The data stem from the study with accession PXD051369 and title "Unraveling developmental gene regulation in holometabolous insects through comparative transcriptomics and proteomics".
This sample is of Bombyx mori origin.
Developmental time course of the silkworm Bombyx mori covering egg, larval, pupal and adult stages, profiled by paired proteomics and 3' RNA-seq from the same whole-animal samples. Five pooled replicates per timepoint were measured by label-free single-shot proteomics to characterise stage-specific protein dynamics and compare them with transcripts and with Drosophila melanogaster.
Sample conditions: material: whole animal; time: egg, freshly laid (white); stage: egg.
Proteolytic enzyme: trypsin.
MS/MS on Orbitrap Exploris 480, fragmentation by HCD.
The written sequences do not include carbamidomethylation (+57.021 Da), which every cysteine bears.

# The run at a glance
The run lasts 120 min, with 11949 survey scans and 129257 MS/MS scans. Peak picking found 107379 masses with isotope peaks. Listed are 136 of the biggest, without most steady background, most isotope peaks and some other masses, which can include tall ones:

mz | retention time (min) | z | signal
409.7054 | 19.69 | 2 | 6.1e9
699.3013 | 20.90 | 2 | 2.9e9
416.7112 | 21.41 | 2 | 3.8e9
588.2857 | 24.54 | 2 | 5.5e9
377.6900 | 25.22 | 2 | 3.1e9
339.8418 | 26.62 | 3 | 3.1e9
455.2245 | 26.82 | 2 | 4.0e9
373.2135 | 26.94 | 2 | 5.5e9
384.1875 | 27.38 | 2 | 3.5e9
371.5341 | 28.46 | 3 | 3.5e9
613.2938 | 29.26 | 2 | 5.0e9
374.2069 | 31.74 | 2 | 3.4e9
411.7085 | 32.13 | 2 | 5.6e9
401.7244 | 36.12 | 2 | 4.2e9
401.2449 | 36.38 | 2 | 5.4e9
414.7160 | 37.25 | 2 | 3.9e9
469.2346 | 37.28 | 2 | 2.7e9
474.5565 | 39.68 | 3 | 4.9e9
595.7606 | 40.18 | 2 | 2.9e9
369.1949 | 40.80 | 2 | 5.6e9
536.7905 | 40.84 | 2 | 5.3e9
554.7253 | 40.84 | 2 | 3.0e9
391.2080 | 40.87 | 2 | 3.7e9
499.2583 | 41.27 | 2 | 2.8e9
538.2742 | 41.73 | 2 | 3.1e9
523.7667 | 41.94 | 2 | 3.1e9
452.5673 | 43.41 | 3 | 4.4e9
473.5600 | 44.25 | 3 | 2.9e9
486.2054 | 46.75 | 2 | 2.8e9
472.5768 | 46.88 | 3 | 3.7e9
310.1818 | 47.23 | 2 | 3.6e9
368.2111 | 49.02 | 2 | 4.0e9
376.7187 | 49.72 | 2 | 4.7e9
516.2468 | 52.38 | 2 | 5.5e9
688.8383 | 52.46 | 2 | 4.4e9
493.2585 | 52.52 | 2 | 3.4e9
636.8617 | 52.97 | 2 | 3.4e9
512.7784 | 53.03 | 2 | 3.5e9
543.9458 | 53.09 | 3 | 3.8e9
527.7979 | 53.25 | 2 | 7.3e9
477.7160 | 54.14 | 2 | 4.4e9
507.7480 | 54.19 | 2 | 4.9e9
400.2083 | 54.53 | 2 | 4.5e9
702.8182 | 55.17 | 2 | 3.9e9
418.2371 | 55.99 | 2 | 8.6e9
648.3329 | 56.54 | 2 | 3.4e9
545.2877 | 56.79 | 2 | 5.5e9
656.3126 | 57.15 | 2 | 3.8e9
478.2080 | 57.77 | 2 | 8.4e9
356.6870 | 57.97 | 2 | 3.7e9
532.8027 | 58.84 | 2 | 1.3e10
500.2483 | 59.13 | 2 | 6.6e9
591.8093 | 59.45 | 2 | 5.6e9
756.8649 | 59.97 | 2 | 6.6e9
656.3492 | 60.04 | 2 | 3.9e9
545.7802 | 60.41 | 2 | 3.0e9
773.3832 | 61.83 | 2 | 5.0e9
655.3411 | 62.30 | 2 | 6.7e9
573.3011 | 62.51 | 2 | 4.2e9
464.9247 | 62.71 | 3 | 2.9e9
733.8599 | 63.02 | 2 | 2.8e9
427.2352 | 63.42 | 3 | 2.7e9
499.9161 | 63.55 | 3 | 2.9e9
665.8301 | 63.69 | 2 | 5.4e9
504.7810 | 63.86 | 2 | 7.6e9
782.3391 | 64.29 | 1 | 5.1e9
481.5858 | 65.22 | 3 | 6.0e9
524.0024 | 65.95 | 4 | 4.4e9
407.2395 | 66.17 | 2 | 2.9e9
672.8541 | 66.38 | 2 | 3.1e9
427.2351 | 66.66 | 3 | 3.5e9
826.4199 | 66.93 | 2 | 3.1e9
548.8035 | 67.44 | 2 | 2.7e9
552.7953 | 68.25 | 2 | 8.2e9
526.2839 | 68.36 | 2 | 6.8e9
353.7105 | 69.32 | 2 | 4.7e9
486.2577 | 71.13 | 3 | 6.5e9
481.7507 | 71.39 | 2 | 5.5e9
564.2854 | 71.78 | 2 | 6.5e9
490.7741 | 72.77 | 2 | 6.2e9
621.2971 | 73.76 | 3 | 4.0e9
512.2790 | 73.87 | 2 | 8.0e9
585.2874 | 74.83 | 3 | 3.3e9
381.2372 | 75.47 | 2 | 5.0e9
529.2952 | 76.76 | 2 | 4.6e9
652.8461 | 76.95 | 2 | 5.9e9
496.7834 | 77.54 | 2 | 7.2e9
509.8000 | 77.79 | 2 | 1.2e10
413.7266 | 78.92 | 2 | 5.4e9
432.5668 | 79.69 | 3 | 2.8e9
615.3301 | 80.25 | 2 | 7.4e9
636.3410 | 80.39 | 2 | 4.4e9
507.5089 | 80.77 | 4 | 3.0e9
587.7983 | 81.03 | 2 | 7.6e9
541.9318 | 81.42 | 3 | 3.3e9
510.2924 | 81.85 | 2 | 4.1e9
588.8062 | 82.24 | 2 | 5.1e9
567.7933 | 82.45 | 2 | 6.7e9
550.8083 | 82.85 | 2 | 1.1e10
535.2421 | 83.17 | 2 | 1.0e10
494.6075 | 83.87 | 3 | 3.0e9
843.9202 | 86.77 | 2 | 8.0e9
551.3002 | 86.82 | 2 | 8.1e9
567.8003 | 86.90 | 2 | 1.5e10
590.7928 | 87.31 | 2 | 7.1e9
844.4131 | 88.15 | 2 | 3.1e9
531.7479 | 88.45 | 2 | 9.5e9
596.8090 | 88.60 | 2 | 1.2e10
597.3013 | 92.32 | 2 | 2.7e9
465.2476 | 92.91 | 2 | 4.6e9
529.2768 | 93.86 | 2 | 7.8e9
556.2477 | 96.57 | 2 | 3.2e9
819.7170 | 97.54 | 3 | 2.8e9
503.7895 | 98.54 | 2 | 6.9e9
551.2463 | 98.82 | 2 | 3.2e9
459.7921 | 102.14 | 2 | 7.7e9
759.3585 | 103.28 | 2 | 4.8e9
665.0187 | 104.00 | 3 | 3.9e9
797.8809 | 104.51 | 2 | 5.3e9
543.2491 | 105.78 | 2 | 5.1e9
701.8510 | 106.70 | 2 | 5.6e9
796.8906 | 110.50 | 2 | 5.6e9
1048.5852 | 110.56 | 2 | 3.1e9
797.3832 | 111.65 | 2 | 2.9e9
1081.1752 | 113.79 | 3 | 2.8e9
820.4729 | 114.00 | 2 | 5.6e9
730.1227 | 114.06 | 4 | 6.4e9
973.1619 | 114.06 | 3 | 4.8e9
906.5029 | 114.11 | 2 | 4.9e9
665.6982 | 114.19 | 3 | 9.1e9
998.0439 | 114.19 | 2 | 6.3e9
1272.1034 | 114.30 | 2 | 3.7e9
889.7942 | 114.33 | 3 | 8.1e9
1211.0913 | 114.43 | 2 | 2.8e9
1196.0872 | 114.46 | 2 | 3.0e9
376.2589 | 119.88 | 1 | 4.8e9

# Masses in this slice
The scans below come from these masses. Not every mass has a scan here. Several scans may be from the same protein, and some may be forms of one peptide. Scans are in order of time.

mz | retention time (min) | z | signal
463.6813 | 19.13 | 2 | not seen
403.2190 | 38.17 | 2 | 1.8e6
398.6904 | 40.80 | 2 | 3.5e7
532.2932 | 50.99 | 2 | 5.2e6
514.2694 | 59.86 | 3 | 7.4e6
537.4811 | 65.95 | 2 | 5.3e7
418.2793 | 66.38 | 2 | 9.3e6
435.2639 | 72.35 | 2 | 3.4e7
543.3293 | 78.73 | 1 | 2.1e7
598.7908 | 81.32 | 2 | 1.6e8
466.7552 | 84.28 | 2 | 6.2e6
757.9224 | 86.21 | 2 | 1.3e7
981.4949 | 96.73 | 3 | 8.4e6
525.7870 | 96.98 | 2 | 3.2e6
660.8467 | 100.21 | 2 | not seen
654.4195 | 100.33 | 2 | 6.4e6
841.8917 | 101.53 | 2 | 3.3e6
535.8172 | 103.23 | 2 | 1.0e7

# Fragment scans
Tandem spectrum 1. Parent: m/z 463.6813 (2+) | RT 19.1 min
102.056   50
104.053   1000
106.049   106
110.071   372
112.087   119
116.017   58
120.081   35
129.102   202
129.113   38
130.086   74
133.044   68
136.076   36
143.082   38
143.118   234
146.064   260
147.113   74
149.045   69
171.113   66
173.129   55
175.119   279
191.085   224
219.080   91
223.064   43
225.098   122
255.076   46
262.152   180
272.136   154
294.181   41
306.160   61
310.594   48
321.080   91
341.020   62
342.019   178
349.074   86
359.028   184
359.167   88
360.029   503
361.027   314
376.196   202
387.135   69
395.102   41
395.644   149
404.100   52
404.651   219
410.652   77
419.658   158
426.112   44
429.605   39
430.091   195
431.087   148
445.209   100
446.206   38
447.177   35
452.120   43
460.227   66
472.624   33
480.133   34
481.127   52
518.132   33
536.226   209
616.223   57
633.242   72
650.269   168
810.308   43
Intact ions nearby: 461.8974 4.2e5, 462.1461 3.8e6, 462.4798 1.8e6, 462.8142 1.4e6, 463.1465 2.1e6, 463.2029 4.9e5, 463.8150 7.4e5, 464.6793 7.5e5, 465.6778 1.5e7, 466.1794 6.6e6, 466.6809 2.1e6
Ion assignments: none
Best candidate: unidentified

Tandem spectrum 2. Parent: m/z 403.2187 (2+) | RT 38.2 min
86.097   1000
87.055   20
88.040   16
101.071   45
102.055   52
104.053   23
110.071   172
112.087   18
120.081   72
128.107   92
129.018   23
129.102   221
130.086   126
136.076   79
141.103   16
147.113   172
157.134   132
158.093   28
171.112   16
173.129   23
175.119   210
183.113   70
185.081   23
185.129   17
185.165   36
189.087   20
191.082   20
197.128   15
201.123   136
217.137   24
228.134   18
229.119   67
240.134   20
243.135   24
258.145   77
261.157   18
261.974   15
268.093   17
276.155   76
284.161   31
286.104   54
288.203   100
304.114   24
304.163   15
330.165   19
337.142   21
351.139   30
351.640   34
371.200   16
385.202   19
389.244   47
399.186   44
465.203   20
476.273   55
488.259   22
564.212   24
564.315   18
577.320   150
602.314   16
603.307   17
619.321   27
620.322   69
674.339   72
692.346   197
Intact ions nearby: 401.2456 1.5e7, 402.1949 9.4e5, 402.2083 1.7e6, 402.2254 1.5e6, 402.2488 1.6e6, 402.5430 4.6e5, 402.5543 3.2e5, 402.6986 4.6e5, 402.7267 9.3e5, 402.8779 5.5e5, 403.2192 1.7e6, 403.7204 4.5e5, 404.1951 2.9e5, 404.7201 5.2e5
Ion assignments: 147.11 y1 +K, 276.16 y2 +E, 389.24 y3 +L, 476.27 y4 +S, 577.32 y5 +T, 692.35 y6 +D, 229.12 b2 +LD, 330.17 b3 +T, 129.10 y1-H2O, 130.09 y1-NH3, 258.15 y2-H2O, 674.34 y6-H2O, 399.19 b4-H2O, 201.12 a2, 189.09 internal-TS, 243.14 internal-LE, 286.10 internal-DTS-H2O, 304.11 internal-DTS, 86.10 L/I immonium, 88.04 D immonium, 102.06 E immonium
Best candidate: LDTSLEK
Posterior probability: 99%
Protein: NAD(+) kinase (A0A8R2R0I3)

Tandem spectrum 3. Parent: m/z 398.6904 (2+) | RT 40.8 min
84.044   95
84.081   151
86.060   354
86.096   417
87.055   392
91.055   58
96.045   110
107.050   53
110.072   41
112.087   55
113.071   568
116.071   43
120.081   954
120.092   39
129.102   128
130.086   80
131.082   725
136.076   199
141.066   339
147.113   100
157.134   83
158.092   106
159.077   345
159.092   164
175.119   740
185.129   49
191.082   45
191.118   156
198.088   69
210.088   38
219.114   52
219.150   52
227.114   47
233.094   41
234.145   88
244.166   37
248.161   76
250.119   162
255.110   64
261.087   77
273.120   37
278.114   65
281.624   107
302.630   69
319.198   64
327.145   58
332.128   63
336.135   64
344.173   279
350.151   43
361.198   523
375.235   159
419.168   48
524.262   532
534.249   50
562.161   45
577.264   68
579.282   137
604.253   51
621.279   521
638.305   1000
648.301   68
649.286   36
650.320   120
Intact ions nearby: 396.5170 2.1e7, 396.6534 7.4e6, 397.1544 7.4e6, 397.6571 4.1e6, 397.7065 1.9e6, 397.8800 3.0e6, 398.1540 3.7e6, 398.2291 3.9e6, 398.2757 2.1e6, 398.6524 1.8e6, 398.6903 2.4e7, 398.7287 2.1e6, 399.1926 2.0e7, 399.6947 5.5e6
Ion assignments: none
Best candidate: unidentified

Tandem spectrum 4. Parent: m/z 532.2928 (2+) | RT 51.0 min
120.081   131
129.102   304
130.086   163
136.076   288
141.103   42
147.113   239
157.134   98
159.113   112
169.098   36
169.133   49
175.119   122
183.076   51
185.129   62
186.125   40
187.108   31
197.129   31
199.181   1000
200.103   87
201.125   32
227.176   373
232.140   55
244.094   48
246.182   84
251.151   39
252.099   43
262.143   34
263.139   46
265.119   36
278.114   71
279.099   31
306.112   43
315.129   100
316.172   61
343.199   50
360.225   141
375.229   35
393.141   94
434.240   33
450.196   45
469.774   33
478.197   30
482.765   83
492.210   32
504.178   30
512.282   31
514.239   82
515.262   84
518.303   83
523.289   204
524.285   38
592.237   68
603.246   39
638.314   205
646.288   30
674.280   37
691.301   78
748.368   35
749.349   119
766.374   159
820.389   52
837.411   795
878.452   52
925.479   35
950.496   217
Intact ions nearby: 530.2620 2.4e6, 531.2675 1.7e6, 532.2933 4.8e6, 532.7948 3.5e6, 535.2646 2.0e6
Ion assignments: 147.11 y1 +K, 246.18 y2 +V, 360.23 y3 +N, 523.29 y4 +Y, 638.31 y5 +D, 766.37 y6 +Q, 837.41 y7 +A, 950.50 y8 +L, 227.18 b2 +IL, 129.10 y1-H2O, 130.09 y1-NH3, 343.20 y3-NH3, 748.37 y6-H2O, 749.35 y6-NH3, 820.39 y7-NH3, 199.18 a2, 157.13 internal-LA-CO, 185.13 internal-LA, 200.10 internal-AQ, 244.09 internal-QD, 278.11 internal-YN, 279.10 internal-DY, 315.13 internal-AQD, 393.14 internal-DYN, 478.20 internal-AQDY, 492.21 internal-DYNV, 136.08 Y immonium
Best candidate: ILAQDYNVK
Posterior probability: 99%
Protein: NAD(+) kinase (A0A8R2R0I3)

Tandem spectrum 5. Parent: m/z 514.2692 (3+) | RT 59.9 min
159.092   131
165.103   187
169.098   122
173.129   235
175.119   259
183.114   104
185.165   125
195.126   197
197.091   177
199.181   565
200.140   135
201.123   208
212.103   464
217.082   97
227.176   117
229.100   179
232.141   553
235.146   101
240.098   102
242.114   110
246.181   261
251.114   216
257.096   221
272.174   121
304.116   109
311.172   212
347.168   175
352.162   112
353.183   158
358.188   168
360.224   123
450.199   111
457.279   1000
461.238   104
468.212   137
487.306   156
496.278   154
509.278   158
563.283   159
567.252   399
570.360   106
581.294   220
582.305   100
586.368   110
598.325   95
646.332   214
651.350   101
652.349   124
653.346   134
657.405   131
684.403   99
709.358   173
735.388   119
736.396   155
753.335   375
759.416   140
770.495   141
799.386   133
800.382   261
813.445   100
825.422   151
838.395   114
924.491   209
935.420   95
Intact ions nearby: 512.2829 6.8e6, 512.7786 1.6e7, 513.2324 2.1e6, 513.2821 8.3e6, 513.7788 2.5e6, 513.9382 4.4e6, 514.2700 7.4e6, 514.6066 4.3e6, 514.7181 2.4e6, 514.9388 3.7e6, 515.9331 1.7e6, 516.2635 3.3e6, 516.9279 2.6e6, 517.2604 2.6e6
Ion assignments: 461.24 y4, 825.42 y7 +NHL, 924.49 y8 +V, 201.12 b2 +LS, 183.11 b2-H2O, 173.13 a2
Best candidate: LSSESIVNHLGEQK
Posterior probability: 90%
Protein: Phosphomannomutase (101737280, A0A8R2AK13)

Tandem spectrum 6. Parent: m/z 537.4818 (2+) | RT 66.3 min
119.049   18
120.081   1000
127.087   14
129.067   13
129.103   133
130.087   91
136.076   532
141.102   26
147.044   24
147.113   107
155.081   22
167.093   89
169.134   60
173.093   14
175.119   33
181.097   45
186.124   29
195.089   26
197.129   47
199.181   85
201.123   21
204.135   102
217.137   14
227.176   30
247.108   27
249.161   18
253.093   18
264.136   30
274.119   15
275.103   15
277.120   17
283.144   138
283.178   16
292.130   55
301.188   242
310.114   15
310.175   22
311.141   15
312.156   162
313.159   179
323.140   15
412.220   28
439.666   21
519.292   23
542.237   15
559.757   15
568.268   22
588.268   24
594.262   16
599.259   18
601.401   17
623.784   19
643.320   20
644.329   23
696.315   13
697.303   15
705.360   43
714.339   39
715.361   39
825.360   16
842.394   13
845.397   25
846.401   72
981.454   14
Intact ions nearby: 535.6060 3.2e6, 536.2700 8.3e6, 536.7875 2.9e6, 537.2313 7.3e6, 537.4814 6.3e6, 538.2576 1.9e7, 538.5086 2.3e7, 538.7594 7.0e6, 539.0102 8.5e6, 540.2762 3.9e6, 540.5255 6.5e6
Ion assignments: none
Best candidate: no peptide assigned

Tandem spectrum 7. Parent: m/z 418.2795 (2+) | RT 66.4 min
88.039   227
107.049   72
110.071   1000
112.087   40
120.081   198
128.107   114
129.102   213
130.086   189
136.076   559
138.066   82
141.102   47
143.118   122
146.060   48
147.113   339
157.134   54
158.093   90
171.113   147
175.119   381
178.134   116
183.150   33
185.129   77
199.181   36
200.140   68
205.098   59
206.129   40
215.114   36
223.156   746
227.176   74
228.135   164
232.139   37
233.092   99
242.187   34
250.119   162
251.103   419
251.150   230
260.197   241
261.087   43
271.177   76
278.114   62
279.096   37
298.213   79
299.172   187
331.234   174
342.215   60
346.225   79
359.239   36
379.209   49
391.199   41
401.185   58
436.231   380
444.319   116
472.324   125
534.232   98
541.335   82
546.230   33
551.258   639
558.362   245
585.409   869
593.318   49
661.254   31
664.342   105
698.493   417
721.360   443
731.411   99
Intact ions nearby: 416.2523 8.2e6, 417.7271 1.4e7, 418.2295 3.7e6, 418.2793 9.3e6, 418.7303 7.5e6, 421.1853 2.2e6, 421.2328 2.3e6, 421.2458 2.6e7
Ion assignments: 175.12 y1 +R, 359.24 y3 +AL, 472.32 y4 +L, 585.41 y5 +L, 698.49 y6 +I, 251.15 b2 +HI, 158.09 y1-NH3, 271.18 y2-NH3, 342.22 y3-NH3, 346.23 b3-H2O, 223.16 a2, 298.21 internal-LLA, 110.07 H immonium, 112.09 R-NH3 immonium
Best candidate: HILLALR
Posterior probability: 99%
Protein: Histone H2A (H2AX-L, B9X1S6)

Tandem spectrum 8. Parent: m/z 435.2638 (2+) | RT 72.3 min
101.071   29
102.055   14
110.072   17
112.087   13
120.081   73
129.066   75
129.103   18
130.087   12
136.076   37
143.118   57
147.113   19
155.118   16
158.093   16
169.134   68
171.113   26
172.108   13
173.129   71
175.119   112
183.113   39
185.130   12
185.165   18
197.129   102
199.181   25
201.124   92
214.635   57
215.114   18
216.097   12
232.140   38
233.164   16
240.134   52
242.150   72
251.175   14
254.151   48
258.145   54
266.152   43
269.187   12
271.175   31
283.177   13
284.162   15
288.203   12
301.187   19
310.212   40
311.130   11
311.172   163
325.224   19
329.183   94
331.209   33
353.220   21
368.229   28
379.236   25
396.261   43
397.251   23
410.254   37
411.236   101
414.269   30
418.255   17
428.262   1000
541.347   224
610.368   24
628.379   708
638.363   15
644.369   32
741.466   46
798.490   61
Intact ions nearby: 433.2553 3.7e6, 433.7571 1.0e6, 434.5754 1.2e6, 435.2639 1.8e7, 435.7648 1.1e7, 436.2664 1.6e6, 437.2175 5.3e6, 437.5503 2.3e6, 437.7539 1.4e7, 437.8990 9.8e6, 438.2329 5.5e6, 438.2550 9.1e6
Ion assignments: 175.12 y1 +R, 232.14 y2 +G, 331.21 y3 +V, 428.26 y4 +P, 214.64 y4++, 541.35 y5 +L, 271.18 y5++, 628.38 y6 +S, 741.47 y7 +L, 798.49 y8 +G, 129.07 b2 +AG, 242.15 b3 +L, 329.18 b4 +S, 158.09 y1-NH3, 215.11 y2-NH3, 410.25 y4-H2O, 411.24 y4-NH3, 610.37 y6-H2O, 311.17 b4-H2O, 101.07 a2, 301.19 a4, 143.12 internal-GL-CO, 169.13 internal-PV-CO, 171.11 internal-GL, 173.13 internal-LS-CO, 183.11 internal-LS-H2O, 197.13 internal-PV, 201.12 internal-LS, 240.13 internal-GLS-H2O, 254.15 internal-PVG, 258.15 internal-GLS, 310.21 internal-LPV, 112.09 R-NH3 immonium
Best candidate: AGLSLPVGR
Posterior probability: 99%
Protein: Histone H2A (H2AX-L, B9X1S6)

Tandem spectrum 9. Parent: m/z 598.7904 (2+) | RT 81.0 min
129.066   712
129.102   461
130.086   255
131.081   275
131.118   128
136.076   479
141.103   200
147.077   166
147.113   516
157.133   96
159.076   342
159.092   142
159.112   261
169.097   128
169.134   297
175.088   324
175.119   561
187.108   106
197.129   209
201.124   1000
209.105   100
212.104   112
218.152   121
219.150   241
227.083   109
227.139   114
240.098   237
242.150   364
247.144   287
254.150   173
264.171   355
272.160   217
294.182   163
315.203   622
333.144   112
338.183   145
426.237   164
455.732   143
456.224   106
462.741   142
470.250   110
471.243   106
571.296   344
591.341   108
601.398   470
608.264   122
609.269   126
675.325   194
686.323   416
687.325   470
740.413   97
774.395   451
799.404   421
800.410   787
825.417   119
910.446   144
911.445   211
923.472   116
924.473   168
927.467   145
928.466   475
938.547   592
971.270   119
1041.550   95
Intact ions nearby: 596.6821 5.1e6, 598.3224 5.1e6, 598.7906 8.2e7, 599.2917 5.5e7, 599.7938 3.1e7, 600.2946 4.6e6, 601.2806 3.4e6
Ion assignments: none
Best candidate: no peptide assigned

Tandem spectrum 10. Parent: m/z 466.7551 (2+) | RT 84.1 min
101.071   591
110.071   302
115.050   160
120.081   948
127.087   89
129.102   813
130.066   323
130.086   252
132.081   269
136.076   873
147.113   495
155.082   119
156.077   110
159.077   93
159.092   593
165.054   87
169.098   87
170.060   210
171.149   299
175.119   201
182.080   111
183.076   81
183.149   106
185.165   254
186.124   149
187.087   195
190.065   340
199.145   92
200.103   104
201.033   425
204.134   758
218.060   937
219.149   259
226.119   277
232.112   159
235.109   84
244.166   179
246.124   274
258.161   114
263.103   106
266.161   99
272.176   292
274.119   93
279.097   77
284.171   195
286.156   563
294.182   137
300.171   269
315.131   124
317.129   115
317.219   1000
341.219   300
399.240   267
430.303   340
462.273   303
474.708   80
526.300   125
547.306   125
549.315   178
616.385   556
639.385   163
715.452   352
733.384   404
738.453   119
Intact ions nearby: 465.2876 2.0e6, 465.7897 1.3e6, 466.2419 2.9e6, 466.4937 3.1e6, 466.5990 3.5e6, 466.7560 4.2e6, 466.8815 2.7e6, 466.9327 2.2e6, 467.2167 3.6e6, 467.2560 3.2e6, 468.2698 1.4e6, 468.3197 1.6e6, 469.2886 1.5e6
Ion assignments: 147.11 y1 +K, 204.13 y2 +G, 317.22 y3 +L, 430.30 y4 +I, 616.39 y5 +W, 715.45 y6 +V, 218.06 b2 +GC, 317.13 b3 +V, 129.10 y1-H2O, 130.09 y1-NH3, 186.12 y2-H2O, 190.07 a2, 399.24 internal-VWI, 159.09 W immonium
Best candidate: GCVWILGK
Posterior probability: 99%
Protein: Protease inhibitor (A0A8R2AHC9)

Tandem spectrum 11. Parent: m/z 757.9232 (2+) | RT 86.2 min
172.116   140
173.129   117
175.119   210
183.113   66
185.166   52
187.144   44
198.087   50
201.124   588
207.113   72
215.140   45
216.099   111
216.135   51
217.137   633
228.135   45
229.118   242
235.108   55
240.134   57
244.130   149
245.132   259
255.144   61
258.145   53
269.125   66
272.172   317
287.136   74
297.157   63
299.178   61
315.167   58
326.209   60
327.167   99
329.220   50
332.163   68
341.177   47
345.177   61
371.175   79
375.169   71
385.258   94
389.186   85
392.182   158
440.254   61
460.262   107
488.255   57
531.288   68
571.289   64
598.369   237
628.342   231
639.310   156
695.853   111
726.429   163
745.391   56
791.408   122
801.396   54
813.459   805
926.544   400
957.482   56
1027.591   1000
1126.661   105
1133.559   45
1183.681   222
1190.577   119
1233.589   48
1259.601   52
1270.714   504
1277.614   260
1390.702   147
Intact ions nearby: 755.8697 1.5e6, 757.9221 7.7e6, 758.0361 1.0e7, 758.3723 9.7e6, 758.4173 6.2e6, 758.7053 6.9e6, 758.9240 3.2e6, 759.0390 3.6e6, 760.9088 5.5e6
Ion assignments: 175.12 y1 +R, 272.17 y2 +P, 385.26 y3 +I, 598.37 y6 +GGV, 726.43 y7 +Q, 813.46 y8 +S, 926.54 y9 +I, 1027.59 y10 +T, 1126.66 y11 +V, 1183.68 y12 +G, 1270.71 y13 +S, 245.13 b2 +ML, 332.16 b3 +S, 389.19 b4 +G, 488.26 b5 +V, 255.14 y2-NH3, 371.18 b4-H2O, 571.29 b6-H2O, 957.48 b10-NH3, 217.14 a2, 460.26 a5, 173.13 internal-LS-CO, 183.11 internal-LS-H2O, 187.14 internal-TI-CO, 198.09 internal-SQ-H2O, 201.12 internal-LS, 215.14 internal-TI, 216.10 internal-SQ, 240.13 internal-LSG-H2O, 244.13 internal-SGV, 258.15 internal-LSG, 345.18 internal-SGVT
Best candidate: MLSGVTISQGGVIPR
Posterior probability: 99%
Protein: Histone H2A (H2AX-L, B9X1S6)

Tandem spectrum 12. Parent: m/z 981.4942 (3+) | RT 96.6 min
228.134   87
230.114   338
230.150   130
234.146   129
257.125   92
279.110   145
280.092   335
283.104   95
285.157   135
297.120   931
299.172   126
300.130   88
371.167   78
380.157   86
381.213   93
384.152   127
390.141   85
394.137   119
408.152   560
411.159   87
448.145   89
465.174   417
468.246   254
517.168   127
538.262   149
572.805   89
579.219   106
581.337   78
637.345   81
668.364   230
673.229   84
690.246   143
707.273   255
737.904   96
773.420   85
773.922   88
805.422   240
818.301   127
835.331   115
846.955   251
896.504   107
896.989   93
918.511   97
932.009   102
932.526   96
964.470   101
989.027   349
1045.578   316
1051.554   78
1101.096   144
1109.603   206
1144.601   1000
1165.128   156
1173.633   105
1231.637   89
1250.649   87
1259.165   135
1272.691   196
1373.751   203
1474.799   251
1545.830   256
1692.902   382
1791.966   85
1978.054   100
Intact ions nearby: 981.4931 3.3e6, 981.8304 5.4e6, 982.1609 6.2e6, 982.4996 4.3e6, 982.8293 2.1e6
Ion assignments: none
Best candidate: none found

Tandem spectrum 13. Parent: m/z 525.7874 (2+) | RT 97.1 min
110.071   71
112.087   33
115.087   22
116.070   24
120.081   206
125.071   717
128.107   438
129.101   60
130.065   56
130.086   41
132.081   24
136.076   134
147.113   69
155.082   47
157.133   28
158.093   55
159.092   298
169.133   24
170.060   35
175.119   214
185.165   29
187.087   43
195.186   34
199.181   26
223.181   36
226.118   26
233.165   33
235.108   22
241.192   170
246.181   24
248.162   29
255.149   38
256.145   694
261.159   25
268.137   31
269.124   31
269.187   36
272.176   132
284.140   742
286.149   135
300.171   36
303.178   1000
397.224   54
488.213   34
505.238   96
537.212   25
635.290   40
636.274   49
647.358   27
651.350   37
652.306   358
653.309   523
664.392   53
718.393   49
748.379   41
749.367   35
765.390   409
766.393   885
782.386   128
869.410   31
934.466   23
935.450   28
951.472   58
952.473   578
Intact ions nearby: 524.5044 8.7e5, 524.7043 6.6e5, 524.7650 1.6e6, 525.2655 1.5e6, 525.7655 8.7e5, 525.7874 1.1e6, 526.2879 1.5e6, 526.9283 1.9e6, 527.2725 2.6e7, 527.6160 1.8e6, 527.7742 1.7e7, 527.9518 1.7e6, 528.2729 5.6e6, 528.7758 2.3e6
Ion assignments: 175.12 y1 +R, 286.15 b2 +RE, 488.21 b4 +DS, 635.29 b5 +F, 158.09 y1-NH3, 268.14 b2-H2O, 269.12 b2-NH3, 112.09 R-NH3 immonium, 120.08 F immonium
Best candidate: REDSFLKR
Posterior probability: 25%
Alternative assignments: another sequence or form, 75%
Protein: Cyclic nucleotide-binding domain-containing protein (A0A8R2M259), if the peptide is right

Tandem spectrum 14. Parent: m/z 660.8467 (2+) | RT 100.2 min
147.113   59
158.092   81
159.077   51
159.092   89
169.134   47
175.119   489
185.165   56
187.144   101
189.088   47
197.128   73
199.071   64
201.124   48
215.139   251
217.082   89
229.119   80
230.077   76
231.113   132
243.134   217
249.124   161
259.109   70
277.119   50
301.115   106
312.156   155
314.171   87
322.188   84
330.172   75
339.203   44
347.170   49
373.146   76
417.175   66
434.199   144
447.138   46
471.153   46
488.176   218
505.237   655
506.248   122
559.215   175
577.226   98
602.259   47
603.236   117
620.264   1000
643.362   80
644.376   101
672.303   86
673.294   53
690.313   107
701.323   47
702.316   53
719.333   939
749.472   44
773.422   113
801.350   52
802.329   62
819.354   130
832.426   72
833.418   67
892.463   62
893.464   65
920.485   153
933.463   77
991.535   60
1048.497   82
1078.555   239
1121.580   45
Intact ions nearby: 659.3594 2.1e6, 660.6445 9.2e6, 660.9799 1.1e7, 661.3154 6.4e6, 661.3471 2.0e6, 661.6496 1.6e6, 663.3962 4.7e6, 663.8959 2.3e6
Ion assignments: 175.12 y1 +R, 644.38 y5, 773.42 y6 +E, 920.49 y7 +F, 991.54 y8 +A, 1078.56 y9 +S, 243.13 b2 +LE, 330.17 b3 +S, 158.09 y1-NH3, 314.17 y5-NH3++, 312.16 b3-H2O, 215.14 a2
Best candidate: LESAFEELLNR
Posterior probability: 99%
Protein: Exocyst complex component 7 (A0A8R2QYY1)

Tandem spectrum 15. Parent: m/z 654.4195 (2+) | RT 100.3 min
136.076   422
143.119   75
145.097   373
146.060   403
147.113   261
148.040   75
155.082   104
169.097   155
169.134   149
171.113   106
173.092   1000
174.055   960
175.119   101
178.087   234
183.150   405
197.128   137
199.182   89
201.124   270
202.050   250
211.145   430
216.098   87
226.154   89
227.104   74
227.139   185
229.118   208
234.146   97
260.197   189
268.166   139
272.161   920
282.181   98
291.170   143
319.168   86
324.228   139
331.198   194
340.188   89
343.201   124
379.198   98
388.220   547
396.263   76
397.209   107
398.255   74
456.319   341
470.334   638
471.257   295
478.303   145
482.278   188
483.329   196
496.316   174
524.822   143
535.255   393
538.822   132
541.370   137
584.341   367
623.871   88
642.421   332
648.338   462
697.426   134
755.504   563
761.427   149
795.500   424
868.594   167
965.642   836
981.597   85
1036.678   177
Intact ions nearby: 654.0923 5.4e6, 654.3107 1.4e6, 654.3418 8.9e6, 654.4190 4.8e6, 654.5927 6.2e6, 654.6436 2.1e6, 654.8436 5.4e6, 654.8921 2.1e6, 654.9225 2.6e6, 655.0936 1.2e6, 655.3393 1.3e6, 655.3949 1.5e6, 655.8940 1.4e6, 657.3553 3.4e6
Ion assignments: 147.11 y1 +K, 260.20 y2 +I, 470.33 y4 +PI, 541.37 y5 +A, 642.42 y6 +T, 755.50 y7 +I, 868.59 y8 +I, 965.64 y9 +P, 483.33 y9++, 1036.68 y10 +A, 173.09 b2 +TA, 272.16 b3 +V, 343.20 b4 +A, 155.08 b2-H2O, 145.10 a2, 268.17 internal-VAP, 282.18 internal-API, 324.23 internal-PII, 496.32 internal-PIITA
Best candidate: TAVAPIITAPIIK
Posterior probability: 99%
Protein: Putative cuticle protein CPG41 (CPG41, D0VEN6)

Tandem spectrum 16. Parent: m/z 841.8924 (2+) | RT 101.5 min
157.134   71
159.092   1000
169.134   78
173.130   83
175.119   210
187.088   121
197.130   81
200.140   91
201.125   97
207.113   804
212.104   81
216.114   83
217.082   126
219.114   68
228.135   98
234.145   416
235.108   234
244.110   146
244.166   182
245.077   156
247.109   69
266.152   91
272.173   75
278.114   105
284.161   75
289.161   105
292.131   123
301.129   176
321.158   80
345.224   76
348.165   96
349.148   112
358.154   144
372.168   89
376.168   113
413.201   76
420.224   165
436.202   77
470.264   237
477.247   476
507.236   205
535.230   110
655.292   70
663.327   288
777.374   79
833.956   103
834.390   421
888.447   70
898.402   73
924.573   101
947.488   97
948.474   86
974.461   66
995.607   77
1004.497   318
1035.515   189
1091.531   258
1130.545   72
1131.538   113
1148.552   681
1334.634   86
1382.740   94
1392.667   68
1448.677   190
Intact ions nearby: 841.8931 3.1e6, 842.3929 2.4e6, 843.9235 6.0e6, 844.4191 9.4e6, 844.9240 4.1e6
Ion assignments: 234.15 y2 +SK, 420.22 y3 +W, 477.25 y4 +G, 663.33 y5 +W, 777.37 y6 +N, 834.39 y7 +G, 1004.50 y9 +GL, 1091.53 y10 +S, 1148.55 y11 +G, 1334.63 y12 +W, 1448.68 y14 +GG, 235.11 b2 +AY, 292.13 b3 +G, 349.15 b4 +G, 535.23 b5 +W, 1130.55 y11-H2O, 1131.54 y11-NH3, 207.11 a2, 321.16 a4, 507.24 a5, 216.11 internal-GW-CO, 228.14 internal-GLG, 244.11 internal-GW, 278.11 internal-YGG, 301.13 internal-NW, 358.15 internal-GNW, 159.09 W immonium
Best candidate: AYGGWGSGLGNWGWSK
Posterior probability: 99%
Protein: Putative cuticle protein CPG41 (CPG41, D0VEN6)

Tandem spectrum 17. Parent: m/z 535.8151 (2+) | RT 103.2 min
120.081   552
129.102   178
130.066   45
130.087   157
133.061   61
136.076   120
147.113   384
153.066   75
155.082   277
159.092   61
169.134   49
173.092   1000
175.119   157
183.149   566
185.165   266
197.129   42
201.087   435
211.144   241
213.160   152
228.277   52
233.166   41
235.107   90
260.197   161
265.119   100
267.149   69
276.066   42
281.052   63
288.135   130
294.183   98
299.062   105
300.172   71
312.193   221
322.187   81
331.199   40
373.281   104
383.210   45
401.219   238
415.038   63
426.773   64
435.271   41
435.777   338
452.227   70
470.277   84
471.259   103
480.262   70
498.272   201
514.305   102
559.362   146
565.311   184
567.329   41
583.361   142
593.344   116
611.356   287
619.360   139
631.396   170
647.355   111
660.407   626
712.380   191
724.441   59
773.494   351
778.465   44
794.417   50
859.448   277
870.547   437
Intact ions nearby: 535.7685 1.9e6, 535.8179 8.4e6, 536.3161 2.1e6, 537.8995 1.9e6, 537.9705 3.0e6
Ion assignments: 147.11 y1 +K, 260.20 y2 +I, 373.28 y3 +L, 559.36 y4 +W, 660.41 y5 +T, 773.49 y6 +L, 870.55 y7 +P, 435.78 y7++, 201.09 b2 +AE, 129.10 y1-H2O, 130.09 y1-NH3, 426.77 y7-H2O++, 173.09 a2, 294.18 internal-PLT-H2O, 312.19 internal-PLT, 383.21 internal-LTW-H2O, 401.22 internal-LTW, 498.27 internal-PLTW, 514.31 internal-LTWL, 611.36 internal-PLTWL, 724.44 internal-PLTWLI, 159.09 W immonium
Best candidate: AEPLTWLIK
Posterior probability: 99%
Protein: Enoyl-CoA delta isomerase 1, mitochondrial (A0A8R2M0Q1)

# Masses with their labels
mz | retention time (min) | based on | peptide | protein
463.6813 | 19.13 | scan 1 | unlabelled | -
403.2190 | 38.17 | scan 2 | LDTSLEK | NAD(+) kinase (A0A8R2R0I3)
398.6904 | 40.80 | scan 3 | unlabelled | -
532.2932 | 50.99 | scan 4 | ILAQDYNVK | NAD(+) kinase (A0A8R2R0I3)
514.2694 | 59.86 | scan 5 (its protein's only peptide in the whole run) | LSSESIVNHLGEQK | Phosphomannomutase (A0A8R2AK13) (rests on one peptide)
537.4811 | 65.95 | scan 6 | unlabelled | -
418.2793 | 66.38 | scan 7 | HILLALR | H2AX-L
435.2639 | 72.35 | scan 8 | AGLSLPVGR | H2AX-L
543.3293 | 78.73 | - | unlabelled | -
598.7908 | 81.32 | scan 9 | unlabelled | -
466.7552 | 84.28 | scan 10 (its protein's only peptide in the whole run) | GCVWILGK | Protease inhibitor (A0A8R2AHC9) (rests on one peptide)
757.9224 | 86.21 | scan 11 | MLSGVTISQGGVIPR | H2AX-L
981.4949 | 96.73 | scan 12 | unlabelled | -
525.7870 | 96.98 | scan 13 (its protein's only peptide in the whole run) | REDSFLKR (only a guess) | Cyclic nucleotide-binding domain-containing protein (A0A8R2M259), if the peptide is right (rests on one peptide)
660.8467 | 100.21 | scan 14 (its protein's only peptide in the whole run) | LESAFEELLNR | Exocyst complex component 7 (A0A8R2QYY1) (rests on one peptide)
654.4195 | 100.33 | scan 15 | TAVAPIITAPIIK | CPG41
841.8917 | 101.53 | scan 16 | AYGGWGSGLGNWGWSK | CPG41
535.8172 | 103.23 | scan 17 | AEPLTWLIK | Enoyl-CoA delta isomerase 1, mitochondrial (A0A8R2M0Q1)

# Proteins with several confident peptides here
- Scans 2 and 4: 2 peptides of NAD(+) kinase (A0A8R2R0I3). These scans cover residues 327-342 of its 439 residues.
- Scans 7, 8 and 11: 3 peptides of Histone H2A (H2AX-L, B9X1S6). These scans cover residues 19-27, 80-86 and 94-108 of its 136 residues.
- Scans 15 and 16: 2 peptides of Putative cuticle protein CPG41 (CPG41, D0VEN6). These scans cover residues 82-94 and 148-163 of its 164 residues.